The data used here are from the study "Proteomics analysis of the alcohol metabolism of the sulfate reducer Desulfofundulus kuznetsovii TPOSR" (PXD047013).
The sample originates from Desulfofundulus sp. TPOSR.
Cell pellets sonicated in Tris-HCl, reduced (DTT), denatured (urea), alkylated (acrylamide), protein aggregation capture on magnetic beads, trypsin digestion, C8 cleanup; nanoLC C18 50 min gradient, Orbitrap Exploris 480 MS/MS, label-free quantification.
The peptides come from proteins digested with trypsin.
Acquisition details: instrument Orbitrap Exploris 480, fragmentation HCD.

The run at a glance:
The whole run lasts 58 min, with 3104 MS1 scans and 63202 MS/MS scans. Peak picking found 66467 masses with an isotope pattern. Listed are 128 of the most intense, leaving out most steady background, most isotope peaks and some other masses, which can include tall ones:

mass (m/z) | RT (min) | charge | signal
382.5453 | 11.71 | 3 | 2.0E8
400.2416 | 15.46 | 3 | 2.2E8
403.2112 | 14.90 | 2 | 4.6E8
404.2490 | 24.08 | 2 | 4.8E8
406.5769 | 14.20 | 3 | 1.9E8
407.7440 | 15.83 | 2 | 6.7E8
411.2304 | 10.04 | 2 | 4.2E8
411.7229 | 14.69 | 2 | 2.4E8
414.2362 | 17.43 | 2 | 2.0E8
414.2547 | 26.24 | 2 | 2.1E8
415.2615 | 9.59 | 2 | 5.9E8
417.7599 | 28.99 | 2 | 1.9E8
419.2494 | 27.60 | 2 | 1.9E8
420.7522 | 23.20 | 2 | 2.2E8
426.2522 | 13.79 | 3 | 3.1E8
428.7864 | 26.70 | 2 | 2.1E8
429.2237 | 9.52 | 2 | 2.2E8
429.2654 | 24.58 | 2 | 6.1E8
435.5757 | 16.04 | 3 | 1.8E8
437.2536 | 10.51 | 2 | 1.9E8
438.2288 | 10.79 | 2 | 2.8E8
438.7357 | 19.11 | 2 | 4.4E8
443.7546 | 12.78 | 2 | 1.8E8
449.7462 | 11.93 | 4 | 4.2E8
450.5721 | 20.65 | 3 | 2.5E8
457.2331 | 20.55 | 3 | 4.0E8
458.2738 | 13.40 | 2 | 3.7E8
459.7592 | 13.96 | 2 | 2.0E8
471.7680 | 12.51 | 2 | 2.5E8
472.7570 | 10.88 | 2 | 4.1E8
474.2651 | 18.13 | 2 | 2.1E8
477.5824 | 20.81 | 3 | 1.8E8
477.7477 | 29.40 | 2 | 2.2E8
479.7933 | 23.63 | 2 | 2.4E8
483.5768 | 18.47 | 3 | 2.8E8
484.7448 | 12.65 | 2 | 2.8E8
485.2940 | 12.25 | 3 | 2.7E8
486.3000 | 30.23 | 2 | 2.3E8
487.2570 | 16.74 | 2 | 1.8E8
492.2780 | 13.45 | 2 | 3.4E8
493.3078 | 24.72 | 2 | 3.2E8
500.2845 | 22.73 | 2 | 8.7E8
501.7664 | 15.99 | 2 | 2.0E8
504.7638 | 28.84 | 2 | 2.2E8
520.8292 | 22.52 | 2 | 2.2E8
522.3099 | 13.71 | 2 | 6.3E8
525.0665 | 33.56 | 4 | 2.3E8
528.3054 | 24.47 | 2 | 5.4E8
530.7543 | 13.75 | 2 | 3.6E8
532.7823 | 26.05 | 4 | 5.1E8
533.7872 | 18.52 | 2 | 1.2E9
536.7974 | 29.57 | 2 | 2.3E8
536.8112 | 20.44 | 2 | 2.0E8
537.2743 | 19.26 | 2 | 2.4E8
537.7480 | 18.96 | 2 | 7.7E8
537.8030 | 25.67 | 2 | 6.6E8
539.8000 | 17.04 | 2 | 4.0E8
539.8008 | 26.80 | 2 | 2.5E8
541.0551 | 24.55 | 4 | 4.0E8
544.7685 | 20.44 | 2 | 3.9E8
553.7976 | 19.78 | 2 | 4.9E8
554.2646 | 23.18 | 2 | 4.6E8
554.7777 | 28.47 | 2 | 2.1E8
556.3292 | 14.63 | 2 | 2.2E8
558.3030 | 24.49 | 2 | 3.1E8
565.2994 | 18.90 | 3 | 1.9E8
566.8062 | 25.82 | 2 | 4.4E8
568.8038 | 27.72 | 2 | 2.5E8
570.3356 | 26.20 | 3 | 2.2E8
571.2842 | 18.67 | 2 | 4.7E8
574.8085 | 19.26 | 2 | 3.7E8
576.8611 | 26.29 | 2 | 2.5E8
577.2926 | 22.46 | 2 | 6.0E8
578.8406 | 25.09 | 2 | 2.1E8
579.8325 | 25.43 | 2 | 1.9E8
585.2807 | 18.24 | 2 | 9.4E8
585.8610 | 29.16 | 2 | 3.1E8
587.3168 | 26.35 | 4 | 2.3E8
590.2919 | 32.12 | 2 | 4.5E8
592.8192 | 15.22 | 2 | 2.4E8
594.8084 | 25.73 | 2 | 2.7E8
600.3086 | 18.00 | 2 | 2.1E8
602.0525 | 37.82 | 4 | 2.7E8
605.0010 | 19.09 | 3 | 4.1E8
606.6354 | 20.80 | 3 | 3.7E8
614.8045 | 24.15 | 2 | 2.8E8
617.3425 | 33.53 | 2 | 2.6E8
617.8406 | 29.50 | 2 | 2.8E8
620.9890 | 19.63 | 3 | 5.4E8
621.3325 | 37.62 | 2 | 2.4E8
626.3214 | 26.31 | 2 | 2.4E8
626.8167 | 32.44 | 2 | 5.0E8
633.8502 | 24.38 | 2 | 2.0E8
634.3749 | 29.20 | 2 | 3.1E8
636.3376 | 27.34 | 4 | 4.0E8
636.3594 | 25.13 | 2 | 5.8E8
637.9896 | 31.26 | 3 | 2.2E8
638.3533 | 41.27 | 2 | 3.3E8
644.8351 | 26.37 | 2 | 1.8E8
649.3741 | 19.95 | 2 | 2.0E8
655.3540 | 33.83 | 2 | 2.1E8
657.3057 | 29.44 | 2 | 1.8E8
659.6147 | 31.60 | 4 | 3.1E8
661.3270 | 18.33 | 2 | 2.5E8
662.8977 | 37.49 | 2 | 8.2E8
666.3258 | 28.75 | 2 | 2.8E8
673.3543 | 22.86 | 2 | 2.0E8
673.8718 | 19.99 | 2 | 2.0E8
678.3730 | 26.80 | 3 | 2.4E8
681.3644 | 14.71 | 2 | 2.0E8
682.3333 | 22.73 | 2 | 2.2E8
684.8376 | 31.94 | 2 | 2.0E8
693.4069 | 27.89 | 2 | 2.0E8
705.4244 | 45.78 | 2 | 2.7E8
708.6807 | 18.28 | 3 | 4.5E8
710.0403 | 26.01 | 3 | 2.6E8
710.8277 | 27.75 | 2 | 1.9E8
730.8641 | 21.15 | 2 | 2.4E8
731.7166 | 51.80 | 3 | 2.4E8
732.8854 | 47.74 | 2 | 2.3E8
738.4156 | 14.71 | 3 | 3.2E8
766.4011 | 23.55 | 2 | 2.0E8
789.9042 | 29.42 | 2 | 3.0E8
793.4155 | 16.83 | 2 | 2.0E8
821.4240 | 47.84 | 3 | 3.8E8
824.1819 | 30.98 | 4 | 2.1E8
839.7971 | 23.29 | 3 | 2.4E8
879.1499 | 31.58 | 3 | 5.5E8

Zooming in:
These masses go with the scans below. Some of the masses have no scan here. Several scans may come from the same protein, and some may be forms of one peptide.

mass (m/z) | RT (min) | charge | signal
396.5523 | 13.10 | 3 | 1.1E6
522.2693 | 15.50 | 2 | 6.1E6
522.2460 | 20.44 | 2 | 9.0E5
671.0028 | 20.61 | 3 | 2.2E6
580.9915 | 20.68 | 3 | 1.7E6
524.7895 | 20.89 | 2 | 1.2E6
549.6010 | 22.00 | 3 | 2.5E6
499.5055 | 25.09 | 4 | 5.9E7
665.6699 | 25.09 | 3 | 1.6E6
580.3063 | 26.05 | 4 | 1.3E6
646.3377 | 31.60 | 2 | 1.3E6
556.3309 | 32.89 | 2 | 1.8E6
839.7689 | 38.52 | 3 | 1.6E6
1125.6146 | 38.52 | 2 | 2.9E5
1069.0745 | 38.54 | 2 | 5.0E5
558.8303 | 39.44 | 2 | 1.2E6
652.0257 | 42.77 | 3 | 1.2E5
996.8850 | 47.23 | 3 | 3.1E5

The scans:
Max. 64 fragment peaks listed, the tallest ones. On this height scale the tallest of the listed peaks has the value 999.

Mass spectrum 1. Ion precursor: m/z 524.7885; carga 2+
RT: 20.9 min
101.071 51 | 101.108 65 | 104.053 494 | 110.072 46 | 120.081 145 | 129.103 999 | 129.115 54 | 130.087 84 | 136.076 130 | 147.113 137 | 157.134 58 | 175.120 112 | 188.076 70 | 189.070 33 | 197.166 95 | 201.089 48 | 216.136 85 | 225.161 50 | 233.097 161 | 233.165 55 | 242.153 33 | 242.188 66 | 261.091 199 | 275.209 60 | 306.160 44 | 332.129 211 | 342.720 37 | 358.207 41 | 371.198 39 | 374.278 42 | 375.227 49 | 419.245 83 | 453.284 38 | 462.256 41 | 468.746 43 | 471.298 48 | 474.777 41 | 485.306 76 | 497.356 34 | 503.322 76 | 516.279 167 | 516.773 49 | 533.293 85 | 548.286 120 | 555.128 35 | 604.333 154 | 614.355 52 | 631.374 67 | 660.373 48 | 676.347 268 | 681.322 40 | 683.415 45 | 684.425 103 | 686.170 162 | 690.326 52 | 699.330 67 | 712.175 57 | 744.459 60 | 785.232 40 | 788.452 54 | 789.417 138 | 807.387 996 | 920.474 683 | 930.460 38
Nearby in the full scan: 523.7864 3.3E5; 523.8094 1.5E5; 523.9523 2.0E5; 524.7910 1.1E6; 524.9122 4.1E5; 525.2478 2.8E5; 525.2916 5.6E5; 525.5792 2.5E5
Fragment matches: 101.071 is imm Q, 101.108 is a1, 104.053 is imm M, 129.115 is imm R, 175.120 is y1, 225.161 is b2-NH3, 242.188 is b2, 306.160 is y2, 419.245 is y3, 516.279 is parent-NH3++, 548.286 is y4, 676.347 is y5, 807.387 is y6, 920.474 is y7
Interpretation: KLMQELMR
P(correct): 0.99
Lower-ranked matches: nothing close
From: Ribosomal-protein-alanine N-acetyltransferase (SAMN02745219_02653, A0A1M6JM98, Desulfofundulus thermosubterraneus)

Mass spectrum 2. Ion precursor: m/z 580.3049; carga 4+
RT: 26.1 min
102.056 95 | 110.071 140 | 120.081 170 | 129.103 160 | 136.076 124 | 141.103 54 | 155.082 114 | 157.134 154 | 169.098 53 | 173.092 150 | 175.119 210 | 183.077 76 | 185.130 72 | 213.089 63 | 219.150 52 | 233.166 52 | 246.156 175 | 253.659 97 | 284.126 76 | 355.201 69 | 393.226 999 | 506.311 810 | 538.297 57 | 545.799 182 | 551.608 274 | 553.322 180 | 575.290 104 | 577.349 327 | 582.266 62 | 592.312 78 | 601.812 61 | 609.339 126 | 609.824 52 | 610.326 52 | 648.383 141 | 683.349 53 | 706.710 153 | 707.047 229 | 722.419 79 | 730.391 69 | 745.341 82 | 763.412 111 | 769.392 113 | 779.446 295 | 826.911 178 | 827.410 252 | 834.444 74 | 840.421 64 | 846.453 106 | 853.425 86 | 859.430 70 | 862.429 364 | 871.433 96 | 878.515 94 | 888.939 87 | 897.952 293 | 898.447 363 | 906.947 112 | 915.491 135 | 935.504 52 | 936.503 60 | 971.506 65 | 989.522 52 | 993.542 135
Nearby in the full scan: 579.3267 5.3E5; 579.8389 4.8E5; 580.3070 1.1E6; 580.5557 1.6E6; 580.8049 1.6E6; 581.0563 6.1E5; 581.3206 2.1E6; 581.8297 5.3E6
Fragment matches: 102.056 is a1, 110.071 is imm H, 120.081 is imm F, 136.076 is imm Y, 157.134 is int(AL-CO), 173.092 is a2, 175.119 is y1, 183.077 is b2-H2O, 185.130 is int(AL), 246.156 is y2, 253.659 is y4++, 393.226 is y3, 506.311 is y4, 577.349 is y5, 582.266 is b6-H2O, 648.383 is y6, 683.349 is b12-H2O++, 706.710 is y19+++, 707.047 is y19+++ isotope, 730.391 is y20+++, 763.412 is y7, 769.392 is b14-H2O++, 826.911 is b15-H2O++, 827.410 is b15-H2O++ isotope, 834.444 is y8, 862.429 is b16-H2O++, 871.433 is b16++, 897.952 is b17-H2O++, 898.447 is b17-NH3++, 906.947 is b17++, 935.504 is y9, 936.503 is y9 isotope, 971.506 is b9-H2O
Interpretation: EAGADRYLLKHETADAALFAR
P(correct): 0.99
Lower-ranked matches: nothing close
From: Iron-only hydrogenase maturation protein HydE (SAMN02745219_01260, A0A1M6ENJ0, Desulfofundulus thermosubterraneus)

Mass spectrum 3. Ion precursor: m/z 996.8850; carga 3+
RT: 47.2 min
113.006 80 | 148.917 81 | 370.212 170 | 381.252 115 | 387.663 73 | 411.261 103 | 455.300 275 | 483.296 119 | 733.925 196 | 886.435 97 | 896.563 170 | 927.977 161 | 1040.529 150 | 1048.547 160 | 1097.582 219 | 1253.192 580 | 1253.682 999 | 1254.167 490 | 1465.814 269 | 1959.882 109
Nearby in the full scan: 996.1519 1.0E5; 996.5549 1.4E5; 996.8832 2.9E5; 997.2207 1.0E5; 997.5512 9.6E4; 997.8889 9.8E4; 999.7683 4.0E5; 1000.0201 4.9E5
Fragment matches: 370.212 is b5, 381.252 is int(LGLP), 411.261 is int(PTIV), 455.300 is a6, 483.296 is b6, 896.563 is y8, 1097.582 is y20++, 1253.192 is y23++, 1465.814 is y13
Interpretation: AAGLGLPTIVLQSGEDPHYTAPVLADIIR at M+1
P(correct): 0.60
Lower-ranked matches: nothing close
From: Iron-only hydrogenase maturation protein HydE (SAMN02745219_01260, A0A1M6ENJ0, Desulfofundulus thermosubterraneus), if the peptide is right

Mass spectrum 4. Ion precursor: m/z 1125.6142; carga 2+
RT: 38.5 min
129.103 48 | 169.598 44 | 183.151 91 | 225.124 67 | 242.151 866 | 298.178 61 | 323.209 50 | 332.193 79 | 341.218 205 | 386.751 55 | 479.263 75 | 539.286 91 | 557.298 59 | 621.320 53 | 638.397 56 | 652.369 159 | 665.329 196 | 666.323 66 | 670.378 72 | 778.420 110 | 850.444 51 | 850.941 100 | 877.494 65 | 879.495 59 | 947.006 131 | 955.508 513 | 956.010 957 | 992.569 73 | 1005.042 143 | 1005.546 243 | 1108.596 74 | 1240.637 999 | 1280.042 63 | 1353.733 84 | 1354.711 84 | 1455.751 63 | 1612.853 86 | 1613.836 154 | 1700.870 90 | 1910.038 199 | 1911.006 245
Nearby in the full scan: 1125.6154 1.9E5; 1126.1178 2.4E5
Fragment matches: 129.103 is y1-H2O, 225.124 is b2-NH3, 242.151 is b2, 298.178 is int(PLS), 323.209 is b3-H2O, 332.193 is y4, 341.218 is b3, 479.263 is y5, 557.298 is int(PLSGTT), 638.397 is b6, 665.329 is y7, 778.420 is y8, 850.444 is y17++, 850.941 is y17++ isotope, 877.494 is y9, 879.495 is b9-H2O, 947.006 is y19-NH3++, 955.508 is y19++, 956.010 is y19++ isotope, 992.569 is b10-H2O, 1005.042 is y20++, 1005.546 is y20++ isotope, 1240.637 is y12, 1353.733 is y13, 1612.853 is y16, 1910.038 is y19
Interpretation: IQVPLSGTTIPHEVIGEFGAGK
P(correct): 0.99
Lower-ranked matches: nothing close
From: Small ribosomal subunit protein uS5 (rpsE, A0A1M6G9G6, Desulfofundulus thermosubterraneus)

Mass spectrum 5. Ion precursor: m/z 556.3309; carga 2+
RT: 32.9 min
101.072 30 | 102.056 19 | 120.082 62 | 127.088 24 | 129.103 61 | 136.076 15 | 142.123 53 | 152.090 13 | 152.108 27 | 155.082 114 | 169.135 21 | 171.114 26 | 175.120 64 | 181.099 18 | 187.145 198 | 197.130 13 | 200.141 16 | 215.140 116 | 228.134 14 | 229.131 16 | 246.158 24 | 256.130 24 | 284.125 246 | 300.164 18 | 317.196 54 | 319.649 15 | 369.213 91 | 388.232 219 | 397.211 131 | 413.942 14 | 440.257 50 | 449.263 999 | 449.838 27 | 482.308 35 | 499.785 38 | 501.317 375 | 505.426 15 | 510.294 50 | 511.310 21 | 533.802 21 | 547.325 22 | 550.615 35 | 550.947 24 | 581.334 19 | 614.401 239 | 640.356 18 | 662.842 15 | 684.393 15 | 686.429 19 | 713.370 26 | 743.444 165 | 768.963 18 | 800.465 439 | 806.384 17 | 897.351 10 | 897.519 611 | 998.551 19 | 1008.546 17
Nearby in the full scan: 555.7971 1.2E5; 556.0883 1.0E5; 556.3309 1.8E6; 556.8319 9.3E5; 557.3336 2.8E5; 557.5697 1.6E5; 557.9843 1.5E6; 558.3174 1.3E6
Fragment matches: 102.056 is imm E, 127.088 is int(PG-CO), 155.082 is int(PG), 175.120 is y1, 187.145 is a2, 197.130 is b2-H2O, 215.140 is b2, 229.131 is y2-NH3, 246.158 is y2, 256.130 is int(TPG), 284.125 is int(PGE), 317.196 is y3, 369.213 is b4, 388.232 is y4, 397.211 is int(PGEI), 440.257 is y9-H2O++, 449.263 is y9++, 499.785 is y10++, 501.317 is y5, 510.294 is int(PGEIL), 547.325 is parent-H2O++, 581.334 is int(PGEILA), 614.401 is y6, 743.444 is y7, 800.465 is y8, 897.519 is y9
Interpretation: LTPGEILAAAR
P(correct): 0.99
Lower-ranked matches: nothing close
From: Iron-only hydrogenase maturation protein HydE (SAMN02745219_01260, A0A1M6ENJ0, Desulfofundulus thermosubterraneus)

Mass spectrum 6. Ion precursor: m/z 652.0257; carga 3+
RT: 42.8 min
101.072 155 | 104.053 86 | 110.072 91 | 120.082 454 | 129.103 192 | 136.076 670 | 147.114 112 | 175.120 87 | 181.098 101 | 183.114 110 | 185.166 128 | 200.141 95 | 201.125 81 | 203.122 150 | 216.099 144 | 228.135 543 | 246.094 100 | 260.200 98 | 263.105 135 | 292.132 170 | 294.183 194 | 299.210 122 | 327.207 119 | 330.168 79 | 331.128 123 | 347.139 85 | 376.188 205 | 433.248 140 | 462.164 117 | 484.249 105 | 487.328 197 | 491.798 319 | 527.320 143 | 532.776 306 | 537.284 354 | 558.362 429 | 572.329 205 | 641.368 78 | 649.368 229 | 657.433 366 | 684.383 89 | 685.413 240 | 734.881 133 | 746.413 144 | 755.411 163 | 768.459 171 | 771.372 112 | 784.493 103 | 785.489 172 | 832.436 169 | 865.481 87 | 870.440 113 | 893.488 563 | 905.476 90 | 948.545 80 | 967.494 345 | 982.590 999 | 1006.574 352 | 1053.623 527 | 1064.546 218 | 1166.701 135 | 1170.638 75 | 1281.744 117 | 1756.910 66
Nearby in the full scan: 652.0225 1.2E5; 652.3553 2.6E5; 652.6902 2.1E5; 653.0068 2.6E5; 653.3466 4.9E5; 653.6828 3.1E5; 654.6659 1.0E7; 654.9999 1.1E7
Fragment matches: 101.072 is a2, 104.053 is imm M, 110.072 is imm H, 120.082 is imm F, 175.120 is y1, 200.141 is a3, 228.135 is b3, 299.210 is a4, 327.207 is b4, 330.168 is int(TDI), 331.128 is int(NTD), 347.139 is int(MNT), 462.164 is int(MNTD), 491.798 is y8++, 527.320 is y9++, 572.329 is y4, 641.368 is y11++, 685.413 is y5, 784.493 is y6, 982.590 is y8, 1053.623 is y9, 1166.701 is y10, 1281.744 is y11
Interpretation: AGVVMNTDIAPTVLHFLR
P(correct): 0.99
Lower-ranked matches: nothing close
From: Type I phosphodiesterase / nucleotide pyrophosphatase (SAMN02745219_02527, A0A1M6J6Q6, Desulfofundulus thermosubterraneus)
Likely interfering peptide: VLGLHEPFLYQVAGAVIK (3+), giving 147.114 is y1, 260.200 is y2, 487.328 is y5, 558.362 is y6, 649.368 is b6, 657.433 is y7, 785.489 is y8, 893.488 is b8, 1006.574 is b9

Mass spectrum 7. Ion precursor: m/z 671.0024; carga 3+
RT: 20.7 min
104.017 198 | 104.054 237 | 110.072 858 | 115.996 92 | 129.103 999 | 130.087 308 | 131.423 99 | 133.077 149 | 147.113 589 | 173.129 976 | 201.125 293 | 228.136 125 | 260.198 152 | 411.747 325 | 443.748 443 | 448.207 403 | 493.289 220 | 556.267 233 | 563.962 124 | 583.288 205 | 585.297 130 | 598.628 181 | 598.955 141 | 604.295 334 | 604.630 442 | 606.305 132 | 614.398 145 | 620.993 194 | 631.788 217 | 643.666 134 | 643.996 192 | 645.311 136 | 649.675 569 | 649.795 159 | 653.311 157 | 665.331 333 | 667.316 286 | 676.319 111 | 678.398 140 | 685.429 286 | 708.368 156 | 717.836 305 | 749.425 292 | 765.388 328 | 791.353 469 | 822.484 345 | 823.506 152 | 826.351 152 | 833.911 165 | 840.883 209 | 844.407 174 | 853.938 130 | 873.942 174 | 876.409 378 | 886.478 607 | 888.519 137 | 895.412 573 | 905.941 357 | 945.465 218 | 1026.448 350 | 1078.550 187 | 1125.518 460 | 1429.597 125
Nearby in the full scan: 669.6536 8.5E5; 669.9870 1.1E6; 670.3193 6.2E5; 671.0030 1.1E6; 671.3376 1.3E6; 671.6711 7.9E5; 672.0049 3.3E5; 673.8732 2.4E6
Fragment matches: 104.054 is imm M, 110.072 is imm H, 129.103 is y1-H2O, 130.087 is y1-NH3, 147.113 is y1, 173.129 is a2, 201.125 is b2, 260.198 is y2, 411.747 is y8-CH4SO++, 443.748 is y8++, 448.207 is b9++, 493.289 is y9++, 604.295 is y17+++, 604.630 is y17+++ isotope, 631.788 is b12++, 649.675 is parent-CH4SO+++, 665.331 is parent-NH3+++, 667.316 is b7, 678.398 is y6, 685.429 is y7-CH4SO, 708.368 is y13++, 717.836 is b14++, 749.425 is y7, 765.388 is y14++, 791.353 is b15++, 822.484 is y8-CH4SO, 833.911 is y15++, 840.883 is b16++, 873.942 is y17-CH4SO++, 876.409 is b17++, 886.478 is y8, 895.412 is b9, 905.941 is y17++, 1026.448 is b10, 1125.518 is b11
Interpretation: SLGSHNANNMVHATM(+15.99)VALK
P(correct): 0.99
Lower-ranked matches: nothing close
From: Small ribosomal subunit protein uS5 (rpsE, A0A1M6G9G6, Desulfofundulus thermosubterraneus)

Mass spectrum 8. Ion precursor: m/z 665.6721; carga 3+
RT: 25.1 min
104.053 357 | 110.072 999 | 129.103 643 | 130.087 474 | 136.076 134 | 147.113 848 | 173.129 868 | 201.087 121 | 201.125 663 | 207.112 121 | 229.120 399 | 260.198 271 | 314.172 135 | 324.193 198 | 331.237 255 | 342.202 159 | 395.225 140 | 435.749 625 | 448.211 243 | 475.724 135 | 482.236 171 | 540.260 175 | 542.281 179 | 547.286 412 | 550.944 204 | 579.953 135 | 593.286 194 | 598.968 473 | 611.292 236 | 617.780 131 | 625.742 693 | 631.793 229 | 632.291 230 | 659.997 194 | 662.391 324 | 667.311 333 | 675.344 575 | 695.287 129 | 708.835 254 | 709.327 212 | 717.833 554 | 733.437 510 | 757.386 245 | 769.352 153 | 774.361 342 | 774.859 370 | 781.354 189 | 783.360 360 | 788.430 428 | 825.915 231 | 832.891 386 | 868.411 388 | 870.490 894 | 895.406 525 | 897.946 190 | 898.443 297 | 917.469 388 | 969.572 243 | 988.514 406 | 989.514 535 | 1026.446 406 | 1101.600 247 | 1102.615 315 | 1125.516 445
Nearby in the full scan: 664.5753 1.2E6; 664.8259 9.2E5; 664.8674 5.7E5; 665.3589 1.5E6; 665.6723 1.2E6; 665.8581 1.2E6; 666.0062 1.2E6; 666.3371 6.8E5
Relative to scan 7, the neutral mass is about 15.99 Da lighter. The peaks in common include scan 7's b9, b9++, b10, b11, b12++, b14++, y1 and y2. Moved by the same mass, divided by the ion's charge: that scan's b15++ to 783.360, b16++ to 832.891, b17++ to 868.411, y7 to 733.437, y8 to 870.490.
Fragment matches: 104.053 is imm M, 110.072 is imm H, 129.103 is y1-H2O, 130.087 is y1-NH3, 147.113 is y1, 173.129 is a2, 201.125 is b2, 260.198 is y2, 331.237 is y3, 435.749 is y8++, 448.211 is b9++, 482.236 is b5, 542.281 is y10-NH3++, 598.968 is y17+++, 631.793 is b12++, 632.291 is b12++ isotope, 659.997 is parent-NH3+++, 662.391 is y6, 667.311 is b7, 708.835 is b14-H2O++, 709.327 is b14-NH3++, 717.833 is b14++, 733.437 is y7, 757.386 is y14++, 774.361 is b15-H2O++, 774.859 is b15-H2O++ isotope, 781.354 is b8, 783.360 is b15++, 825.915 is y15++, 832.891 is b16++, 868.411 is b17++, 870.490 is y8, 895.406 is b9, 897.946 is y17++, 898.443 is y17++ isotope, 969.572 is y9, 1026.446 is b10, 1125.516 is b11
Interpretation: SLGSHNANNMVHATMVALK
P(correct): 0.99
Lower-ranked matches: nothing close
From: Small ribosomal subunit protein uS5 (rpsE, A0A1M6G9G6, Desulfofundulus thermosubterraneus)
Likely interfering peptide: EVLAEIQGSEVR (2+), giving 229.120 is b2, 342.202 is b3, 547.286 is y5, 675.344 is y6, 788.430 is y7, 917.469 is y8, 988.514 is y9, 1101.600 is y10

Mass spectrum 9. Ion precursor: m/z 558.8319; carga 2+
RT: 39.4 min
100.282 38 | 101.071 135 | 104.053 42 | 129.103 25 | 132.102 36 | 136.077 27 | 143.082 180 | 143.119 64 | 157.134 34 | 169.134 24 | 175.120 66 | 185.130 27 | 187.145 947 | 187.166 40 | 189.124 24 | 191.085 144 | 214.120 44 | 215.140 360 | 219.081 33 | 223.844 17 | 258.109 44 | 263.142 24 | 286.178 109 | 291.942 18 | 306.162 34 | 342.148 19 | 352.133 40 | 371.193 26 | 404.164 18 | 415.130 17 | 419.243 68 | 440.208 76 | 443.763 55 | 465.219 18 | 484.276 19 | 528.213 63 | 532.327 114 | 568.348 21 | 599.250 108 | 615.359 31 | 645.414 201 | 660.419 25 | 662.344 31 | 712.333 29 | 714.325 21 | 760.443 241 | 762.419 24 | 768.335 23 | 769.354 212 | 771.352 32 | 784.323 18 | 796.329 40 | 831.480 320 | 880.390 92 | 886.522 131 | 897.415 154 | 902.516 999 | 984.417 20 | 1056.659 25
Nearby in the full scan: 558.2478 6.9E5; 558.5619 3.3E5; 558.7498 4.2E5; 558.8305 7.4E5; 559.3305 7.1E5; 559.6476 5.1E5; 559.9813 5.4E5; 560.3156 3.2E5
Fragment matches: 104.053 is imm M, 143.082 is int(AA), 157.134 is int(LA-CO), 175.120 is y1, 185.130 is int(LA), 187.145 is a2, 215.140 is b2, 258.109 is int(AAD), 286.178 is b3, 306.162 is y2, 371.193 is int(LAAD), 419.243 is y3, 532.327 is y4, 645.414 is y5, 760.443 is y6, 831.480 is y7, 902.516 is y8
Interpretation: TLAADILLMR
P(correct): 0.90
Lower-ranked matches: nothing close
From: Iron-only hydrogenase maturation protein HydE (SAMN02745219_01260, A0A1M6ENJ0, Desulfofundulus thermosubterraneus)

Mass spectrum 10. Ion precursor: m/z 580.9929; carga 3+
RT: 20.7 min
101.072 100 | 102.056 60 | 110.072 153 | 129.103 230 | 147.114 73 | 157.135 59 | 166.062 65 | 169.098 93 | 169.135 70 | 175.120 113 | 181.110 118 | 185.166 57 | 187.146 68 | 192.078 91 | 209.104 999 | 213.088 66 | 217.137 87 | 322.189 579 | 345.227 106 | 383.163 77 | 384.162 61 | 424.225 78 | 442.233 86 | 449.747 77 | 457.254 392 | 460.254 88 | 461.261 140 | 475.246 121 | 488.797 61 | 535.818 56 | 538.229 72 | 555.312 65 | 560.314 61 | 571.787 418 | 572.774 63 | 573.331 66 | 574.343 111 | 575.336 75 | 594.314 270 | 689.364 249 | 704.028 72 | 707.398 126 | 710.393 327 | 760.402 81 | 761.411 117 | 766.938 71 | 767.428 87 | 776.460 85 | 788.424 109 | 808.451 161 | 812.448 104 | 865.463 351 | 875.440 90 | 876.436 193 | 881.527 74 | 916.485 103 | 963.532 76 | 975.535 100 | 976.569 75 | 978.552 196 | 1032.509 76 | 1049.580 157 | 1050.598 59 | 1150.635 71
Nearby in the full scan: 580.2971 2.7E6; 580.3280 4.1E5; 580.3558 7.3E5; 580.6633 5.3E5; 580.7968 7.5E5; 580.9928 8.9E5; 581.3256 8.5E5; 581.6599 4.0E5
Fragment matches: 101.072 is imm Q, 110.072 is imm H, 169.098 is int(PA), 175.120 is y1, 181.110 is a2, 209.104 is b2, 322.189 is b3, 442.233 is int(PATTA), 457.254 is y4, 555.312 is int(PATTAL), 594.314 is y5, 707.398 is y6, 710.393 is y14++, 766.938 is y15++, 808.451 is y7, 865.463 is y8, 978.552 is y9, 1049.580 is y10, 1150.635 is y11
Interpretation: AHLPATTALGTIHPQGR
P(correct): 0.99
Lower-ranked matches: nothing close
From: Iron-only hydrogenase maturation protein HydE (SAMN02745219_01260, A0A1M6ENJ0, Desulfofundulus thermosubterraneus)

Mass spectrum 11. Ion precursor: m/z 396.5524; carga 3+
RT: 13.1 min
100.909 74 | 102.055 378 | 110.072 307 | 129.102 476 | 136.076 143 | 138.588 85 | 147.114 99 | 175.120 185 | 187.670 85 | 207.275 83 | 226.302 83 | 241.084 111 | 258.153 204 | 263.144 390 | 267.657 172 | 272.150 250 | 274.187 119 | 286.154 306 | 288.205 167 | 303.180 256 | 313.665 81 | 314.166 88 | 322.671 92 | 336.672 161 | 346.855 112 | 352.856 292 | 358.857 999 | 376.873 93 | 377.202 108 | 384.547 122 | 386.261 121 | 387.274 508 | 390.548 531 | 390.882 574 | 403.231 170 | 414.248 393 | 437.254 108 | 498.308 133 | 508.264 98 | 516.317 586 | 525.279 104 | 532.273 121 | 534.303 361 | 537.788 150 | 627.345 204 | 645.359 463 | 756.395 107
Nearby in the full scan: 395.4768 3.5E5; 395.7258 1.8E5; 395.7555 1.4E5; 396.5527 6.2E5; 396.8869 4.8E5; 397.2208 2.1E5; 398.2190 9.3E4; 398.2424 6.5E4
Fragment matches: 102.055 is imm E, 263.144 is b4-H2O++, 272.150 is b4++, 286.154 is b2, 288.205 is y2, 336.672 is b5++, 387.274 is y3, 390.548 is parent-H2O+++, 390.882 is parent-NH3+++, 414.248 is b3, 498.308 is y4-H2O, 516.317 is y4, 525.279 is b4-H2O, 627.345 is y5-H2O, 645.359 is y5, 756.395 is y6-H2O
Interpretation: REKEEEVRL
P(correct): 0.99
Lower-ranked matches: nothing close
From: non-specific protein-tyrosine kinase (SAMN02745219_03210, A0A1M6LPX4, Desulfofundulus thermosubterraneus)

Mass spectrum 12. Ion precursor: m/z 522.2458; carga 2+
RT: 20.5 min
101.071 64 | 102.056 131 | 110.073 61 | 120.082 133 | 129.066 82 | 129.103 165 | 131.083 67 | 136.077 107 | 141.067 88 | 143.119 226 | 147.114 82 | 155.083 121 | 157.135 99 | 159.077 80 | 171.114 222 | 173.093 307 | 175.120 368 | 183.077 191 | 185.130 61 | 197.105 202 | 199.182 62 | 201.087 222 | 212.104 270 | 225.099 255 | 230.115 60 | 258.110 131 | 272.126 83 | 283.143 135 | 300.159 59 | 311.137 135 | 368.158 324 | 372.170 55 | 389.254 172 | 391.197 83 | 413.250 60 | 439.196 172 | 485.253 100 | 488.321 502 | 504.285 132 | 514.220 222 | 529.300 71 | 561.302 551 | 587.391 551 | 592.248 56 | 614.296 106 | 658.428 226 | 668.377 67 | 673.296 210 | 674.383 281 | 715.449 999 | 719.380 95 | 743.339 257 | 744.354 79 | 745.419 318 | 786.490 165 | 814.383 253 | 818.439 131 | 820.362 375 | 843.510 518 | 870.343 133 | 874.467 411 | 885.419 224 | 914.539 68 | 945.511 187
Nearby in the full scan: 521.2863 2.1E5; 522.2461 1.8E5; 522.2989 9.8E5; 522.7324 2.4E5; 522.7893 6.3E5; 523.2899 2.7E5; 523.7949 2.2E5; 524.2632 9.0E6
Fragment matches: 102.056 is imm E, 120.082 is imm F, 131.083 is a2, 136.077 is imm Y, 141.067 is b2-H2O, 159.077 is b2, 175.120 is y1, 212.104 is b3-H2O, 230.115 is b3, 283.143 is b4-H2O, 372.170 is y5++, 485.253 is y3, 614.296 is y4, 743.339 is y5, 814.383 is y6, 885.419 is y7
Interpretation: GTAAEEFYR
P(correct): 0.99
Lower-ranked matches: nothing close
From: Type I phosphodiesterase / nucleotide pyrophosphatase (SAMN02745219_02527, A0A1M6J6Q6, Desulfofundulus thermosubterraneus)

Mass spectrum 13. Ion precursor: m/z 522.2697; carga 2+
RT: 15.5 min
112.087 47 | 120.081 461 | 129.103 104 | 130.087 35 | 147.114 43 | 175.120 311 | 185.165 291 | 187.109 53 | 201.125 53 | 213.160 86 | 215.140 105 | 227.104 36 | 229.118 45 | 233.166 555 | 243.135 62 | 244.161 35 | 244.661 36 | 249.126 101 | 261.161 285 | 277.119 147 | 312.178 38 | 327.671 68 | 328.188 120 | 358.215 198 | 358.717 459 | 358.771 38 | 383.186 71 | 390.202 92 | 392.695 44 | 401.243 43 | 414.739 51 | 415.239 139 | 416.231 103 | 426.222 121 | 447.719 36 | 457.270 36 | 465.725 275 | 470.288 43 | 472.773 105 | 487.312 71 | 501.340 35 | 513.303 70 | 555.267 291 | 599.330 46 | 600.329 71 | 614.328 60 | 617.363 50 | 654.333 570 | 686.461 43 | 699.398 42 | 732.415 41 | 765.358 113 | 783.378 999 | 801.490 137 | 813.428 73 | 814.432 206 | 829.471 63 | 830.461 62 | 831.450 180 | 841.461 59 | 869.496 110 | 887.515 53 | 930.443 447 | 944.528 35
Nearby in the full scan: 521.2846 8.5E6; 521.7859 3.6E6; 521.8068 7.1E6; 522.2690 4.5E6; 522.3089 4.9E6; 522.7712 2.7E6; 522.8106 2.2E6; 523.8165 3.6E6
Fragment matches: 112.087 is imm R-NH3, 120.081 is imm F, 175.120 is y1, 201.125 is int(EV-CO), 229.118 is int(EV), 233.166 is a2, 249.126 is int(FE-CO), 261.161 is b2, 277.119 is int(FE), 312.178 is y2, 327.671 is y5++, 383.186 is y6-H2O++, 390.202 is b3, 426.222 is y3, 465.725 is y7++, 555.267 is y4, 654.333 is y5, 765.358 is y6-H2O, 783.378 is y6, 930.443 is y7
Interpretation: IFEVENHR
P(correct): 0.99
Lower-ranked matches: nothing close
From: non-specific protein-tyrosine kinase (SAMN02745219_03210, A0A1M6LPX4, Desulfofundulus thermosubterraneus)

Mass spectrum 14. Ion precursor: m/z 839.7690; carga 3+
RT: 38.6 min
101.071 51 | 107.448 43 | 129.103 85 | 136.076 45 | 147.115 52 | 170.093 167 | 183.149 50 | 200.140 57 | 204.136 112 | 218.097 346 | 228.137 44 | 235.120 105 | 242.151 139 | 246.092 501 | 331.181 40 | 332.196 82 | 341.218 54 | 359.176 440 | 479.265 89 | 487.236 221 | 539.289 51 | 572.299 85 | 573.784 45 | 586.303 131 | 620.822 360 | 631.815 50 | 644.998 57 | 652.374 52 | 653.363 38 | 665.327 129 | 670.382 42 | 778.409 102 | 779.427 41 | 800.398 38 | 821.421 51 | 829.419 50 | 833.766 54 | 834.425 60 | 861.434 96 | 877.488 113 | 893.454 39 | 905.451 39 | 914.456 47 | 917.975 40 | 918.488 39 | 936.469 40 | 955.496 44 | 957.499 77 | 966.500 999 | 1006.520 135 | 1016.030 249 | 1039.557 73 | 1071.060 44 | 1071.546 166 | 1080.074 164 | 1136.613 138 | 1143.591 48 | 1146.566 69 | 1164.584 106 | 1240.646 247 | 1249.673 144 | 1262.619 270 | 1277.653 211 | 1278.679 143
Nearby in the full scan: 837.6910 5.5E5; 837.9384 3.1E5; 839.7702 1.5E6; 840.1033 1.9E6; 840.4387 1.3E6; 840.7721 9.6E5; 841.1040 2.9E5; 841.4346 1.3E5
Fragment matches: no ion series assigned
Interpretation: unassigned

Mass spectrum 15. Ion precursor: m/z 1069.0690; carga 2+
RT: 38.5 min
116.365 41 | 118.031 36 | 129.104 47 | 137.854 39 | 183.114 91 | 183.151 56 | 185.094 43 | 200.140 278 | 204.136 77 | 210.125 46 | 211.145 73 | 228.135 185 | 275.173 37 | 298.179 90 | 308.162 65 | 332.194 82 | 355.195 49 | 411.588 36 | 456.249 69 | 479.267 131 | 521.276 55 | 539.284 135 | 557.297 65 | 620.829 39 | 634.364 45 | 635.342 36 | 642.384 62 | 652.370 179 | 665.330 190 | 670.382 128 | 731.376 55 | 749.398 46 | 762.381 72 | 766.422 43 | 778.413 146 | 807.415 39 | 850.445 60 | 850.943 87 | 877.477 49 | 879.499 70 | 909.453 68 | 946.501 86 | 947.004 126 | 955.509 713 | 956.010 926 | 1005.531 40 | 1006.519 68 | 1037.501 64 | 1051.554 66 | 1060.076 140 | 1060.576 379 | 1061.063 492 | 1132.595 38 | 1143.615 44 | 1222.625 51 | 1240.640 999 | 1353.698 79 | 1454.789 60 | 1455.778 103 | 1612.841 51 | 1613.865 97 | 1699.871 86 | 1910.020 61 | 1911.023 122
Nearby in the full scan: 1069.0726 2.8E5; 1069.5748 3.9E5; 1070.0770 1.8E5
Against scan 4, this peptide measures about 113.09 Da lighter. The two peak together, so the shorter may have broken off the longer in the ion source. Shared peaks include that scan's y7, y8, y9, y12, y16, y17++, y19 and y19++.
Fragment matches: 129.104 is y1-H2O, 183.151 is int(PL-CO), 200.140 is a2, 204.136 is y2, 210.125 is b2-H2O, 211.145 is int(PL), 228.135 is b2, 275.173 is y3, 298.179 is int(PLS), 308.162 is b3-NH3, 332.194 is y4, 456.249 is int(PLSGT), 479.267 is y5, 557.297 is int(PLSGTT), 620.829 is y12++, 665.330 is y7, 766.422 is b8-H2O, 778.413 is y8, 850.445 is y17++, 850.943 is y17++ isotope, 877.477 is y9, 879.499 is b9-H2O, 946.501 is y19-H2O++, 947.004 is y19-NH3++, 955.509 is y19++, 956.010 is y19++ isotope, 1006.519 is y10, 1060.076 is parent-H2O++, 1060.576 is parent-NH3++, 1222.625 is y12-H2O, 1240.640 is y12, 1454.789 is y14, 1455.778 is b14-NH3, 1612.841 is y16, 1699.871 is y17, 1910.020 is y19, 1911.023 is y19 isotope
Interpretation: QVPLSGTTIPHEVIGEFGAGK
P(correct): 0.99
Lower-ranked matches: nothing close
From: Small ribosomal subunit protein uS5 (rpsE, A0A1M6G9G6, Desulfofundulus thermosubterraneus)

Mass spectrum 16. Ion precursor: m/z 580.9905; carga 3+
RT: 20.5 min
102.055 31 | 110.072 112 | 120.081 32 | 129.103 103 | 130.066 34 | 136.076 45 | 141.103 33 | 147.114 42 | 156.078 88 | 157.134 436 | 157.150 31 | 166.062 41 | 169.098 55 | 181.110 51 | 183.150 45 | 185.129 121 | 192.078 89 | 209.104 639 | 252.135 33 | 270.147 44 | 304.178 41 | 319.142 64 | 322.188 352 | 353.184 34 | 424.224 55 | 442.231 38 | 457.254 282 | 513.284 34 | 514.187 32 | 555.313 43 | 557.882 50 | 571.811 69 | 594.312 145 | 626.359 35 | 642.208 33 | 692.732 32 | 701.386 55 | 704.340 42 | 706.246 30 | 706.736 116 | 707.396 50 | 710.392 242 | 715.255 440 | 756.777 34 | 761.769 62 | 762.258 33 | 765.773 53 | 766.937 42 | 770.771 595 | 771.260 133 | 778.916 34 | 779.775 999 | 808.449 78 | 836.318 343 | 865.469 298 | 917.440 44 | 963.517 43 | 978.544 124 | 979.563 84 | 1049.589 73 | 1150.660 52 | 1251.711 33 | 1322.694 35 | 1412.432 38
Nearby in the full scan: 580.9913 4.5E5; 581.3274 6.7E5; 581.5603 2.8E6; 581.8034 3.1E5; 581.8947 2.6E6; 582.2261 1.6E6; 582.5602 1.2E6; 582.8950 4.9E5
The same precursor as scan 10 and at about the same time. The peaks in common include that scan's y5, y6, y7, y8, y9, y10, y14++ and y15++.
Fragment matches: 110.072 is imm H, 181.110 is a2, 209.104 is b2, 252.135 is int(PAT-H2O), 270.147 is int(PAT), 304.178 is b3-H2O, 322.188 is b3, 442.231 is int(PATTA), 457.254 is y4, 555.313 is int(PATTAL), 594.312 is y5, 701.386 is y14-H2O++, 707.396 is y6, 710.392 is y14++, 766.937 is y15++, 808.449 is y7, 865.469 is y8, 978.544 is y9, 1049.589 is y10
Interpretation: AHLPATTALGTIHPQGR
P(correct): 0.99
Lower-ranked matches: nothing close
From: Iron-only hydrogenase maturation protein HydE (SAMN02745219_01260, A0A1M6ENJ0, Desulfofundulus thermosubterraneus)

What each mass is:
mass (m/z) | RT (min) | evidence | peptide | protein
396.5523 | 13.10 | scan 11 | REKEEEVRL | non-specific protein-tyrosine kinase (A0A1M6LPX4)
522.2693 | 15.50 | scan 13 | IFEVENHR | non-specific protein-tyrosine kinase (A0A1M6LPX4)
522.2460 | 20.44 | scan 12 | GTAAEEFYR | Type I phosphodiesterase / nucleotide pyrophosphatase (A0A1M6J6Q6)
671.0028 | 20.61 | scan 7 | SLGSHNANNMVHATM(+15.99)VALK | rpsE
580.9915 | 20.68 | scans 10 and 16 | AHLPATTALGTIHPQGR | Iron-only hydrogenase maturation protein HydE (A0A1M6ENJ0)
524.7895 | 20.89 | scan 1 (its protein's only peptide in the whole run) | KLMQELMR | Ribosomal-protein-alanine N-acetyltransferase (A0A1M6JM98) (rests on one peptide)
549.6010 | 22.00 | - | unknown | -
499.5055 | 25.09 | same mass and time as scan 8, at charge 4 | SLGSHNANNMVHATMVALK | rpsE
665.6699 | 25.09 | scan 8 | SLGSHNANNMVHATMVALK | rpsE
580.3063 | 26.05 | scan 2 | EAGADRYLLKHETADAALFAR | Iron-only hydrogenase maturation protein HydE (A0A1M6ENJ0)
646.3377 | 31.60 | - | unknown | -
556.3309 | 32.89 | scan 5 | LTPGEILAAAR | Iron-only hydrogenase maturation protein HydE (A0A1M6ENJ0)
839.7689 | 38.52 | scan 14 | unknown | -
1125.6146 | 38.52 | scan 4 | IQVPLSGTTIPHEVIGEFGAGK | rpsE
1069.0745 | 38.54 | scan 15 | QVPLSGTTIPHEVIGEFGAGK | rpsE
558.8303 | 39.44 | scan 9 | TLAADILLMR | Iron-only hydrogenase maturation protein HydE (A0A1M6ENJ0)
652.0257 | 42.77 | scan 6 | AGVVMNTDIAPTVLHFLR | Type I phosphodiesterase / nucleotide pyrophosphatase (A0A1M6J6Q6)
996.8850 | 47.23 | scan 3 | AAGLGLPTIVLQSGEDPHYTAPVLADIIR at M+1 (uncertain) | Iron-only hydrogenase maturation protein HydE (A0A1M6ENJ0), if the peptide is right

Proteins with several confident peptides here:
- Scans 2, 5, 9, 10 and 16: 4 peptides of Iron-only hydrogenase maturation protein HydE (SAMN02745219_01260, A0A1M6ENJ0, Desulfofundulus thermosubterraneus). These scans cover residues 86-96, 154-174, 213-222 and 267-283 of its 354 residues. Scan 3 may belong here too.
- Scans 4, 7, 8 and 15: 3 peptides of Small ribosomal subunit protein uS5 (rpsE, A0A1M6G9G6, Desulfofundulus thermosubterraneus). These scans cover residues 72-93 and 127-145 of its 166 residues.
- Scans 6 and 12: 2 peptides of Type I phosphodiesterase / nucleotide pyrophosphatase (SAMN02745219_02527, A0A1M6J6Q6, Desulfofundulus thermosubterraneus). These scans cover residues 127-135 and 340-357 of its 752 residues.
- Scans 11 and 13: 2 peptides of non-specific protein-tyrosine kinase (SAMN02745219_03210, A0A1M6LPX4, Desulfofundulus thermosubterraneus). These scans cover residues 88-95 and 229-237 of its 237 residues.